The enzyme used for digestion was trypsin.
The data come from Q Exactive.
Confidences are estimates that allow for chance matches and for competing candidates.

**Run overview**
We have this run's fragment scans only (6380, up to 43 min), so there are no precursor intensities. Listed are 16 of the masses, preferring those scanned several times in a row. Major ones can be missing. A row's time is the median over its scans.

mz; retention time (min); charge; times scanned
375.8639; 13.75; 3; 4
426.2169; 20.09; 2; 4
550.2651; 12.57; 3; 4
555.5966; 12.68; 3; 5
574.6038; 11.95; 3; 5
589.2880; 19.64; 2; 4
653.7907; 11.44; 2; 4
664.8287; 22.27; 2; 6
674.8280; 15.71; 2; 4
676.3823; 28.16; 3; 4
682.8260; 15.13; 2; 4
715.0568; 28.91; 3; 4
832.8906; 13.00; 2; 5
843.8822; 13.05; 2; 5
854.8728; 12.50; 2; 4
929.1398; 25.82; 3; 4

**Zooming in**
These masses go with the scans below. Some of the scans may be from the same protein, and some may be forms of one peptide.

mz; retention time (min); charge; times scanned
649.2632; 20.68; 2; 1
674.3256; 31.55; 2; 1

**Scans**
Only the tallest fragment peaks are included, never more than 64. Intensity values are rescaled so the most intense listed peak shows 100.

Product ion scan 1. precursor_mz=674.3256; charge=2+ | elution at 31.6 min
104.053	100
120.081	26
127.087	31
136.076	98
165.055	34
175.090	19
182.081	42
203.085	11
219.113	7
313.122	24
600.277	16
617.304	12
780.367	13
First choice: FAANNVYLAAMY, probability 90%
Peak annotations:
- 104.05: Imm-M
- 136.08: Imm-Y
- 182.08: y1
- 120.08: Imm-F
- 313.12: y2
- 175.09: internal AM-CO
- 600.28: b6-NH3
- 780.37: b7
- 617.30: b6
- 203.09: internal AM
- 219.11: b2

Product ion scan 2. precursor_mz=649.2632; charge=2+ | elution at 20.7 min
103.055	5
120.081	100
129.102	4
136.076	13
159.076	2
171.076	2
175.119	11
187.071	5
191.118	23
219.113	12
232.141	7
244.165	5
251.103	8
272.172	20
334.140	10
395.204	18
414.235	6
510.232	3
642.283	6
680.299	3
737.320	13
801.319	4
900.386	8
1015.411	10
First choice: FADYGSM[+15.9949]DYGR, probability 99%
Peak annotations:
- 120.08: Imm-F
- 191.12: a2
- 395.20: y3
- 737.32: y7-CH4SO
- 136.08: Imm-Y
- 219.11: b2
- 175.12: y1
- 1015.41: y9-CH4SO
- 334.14: b3
- 900.39: y8-CH4SO
- 232.14: y2
- 187.07: internal AD
- 801.32: y7
- 680.30: y6-CH4SO
- 510.23: y4
- 159.08: internal AD-CO

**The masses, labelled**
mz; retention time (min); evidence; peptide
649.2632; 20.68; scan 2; FADYGSM[+15.9949]DYGR
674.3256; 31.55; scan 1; FAANNVYLAAMY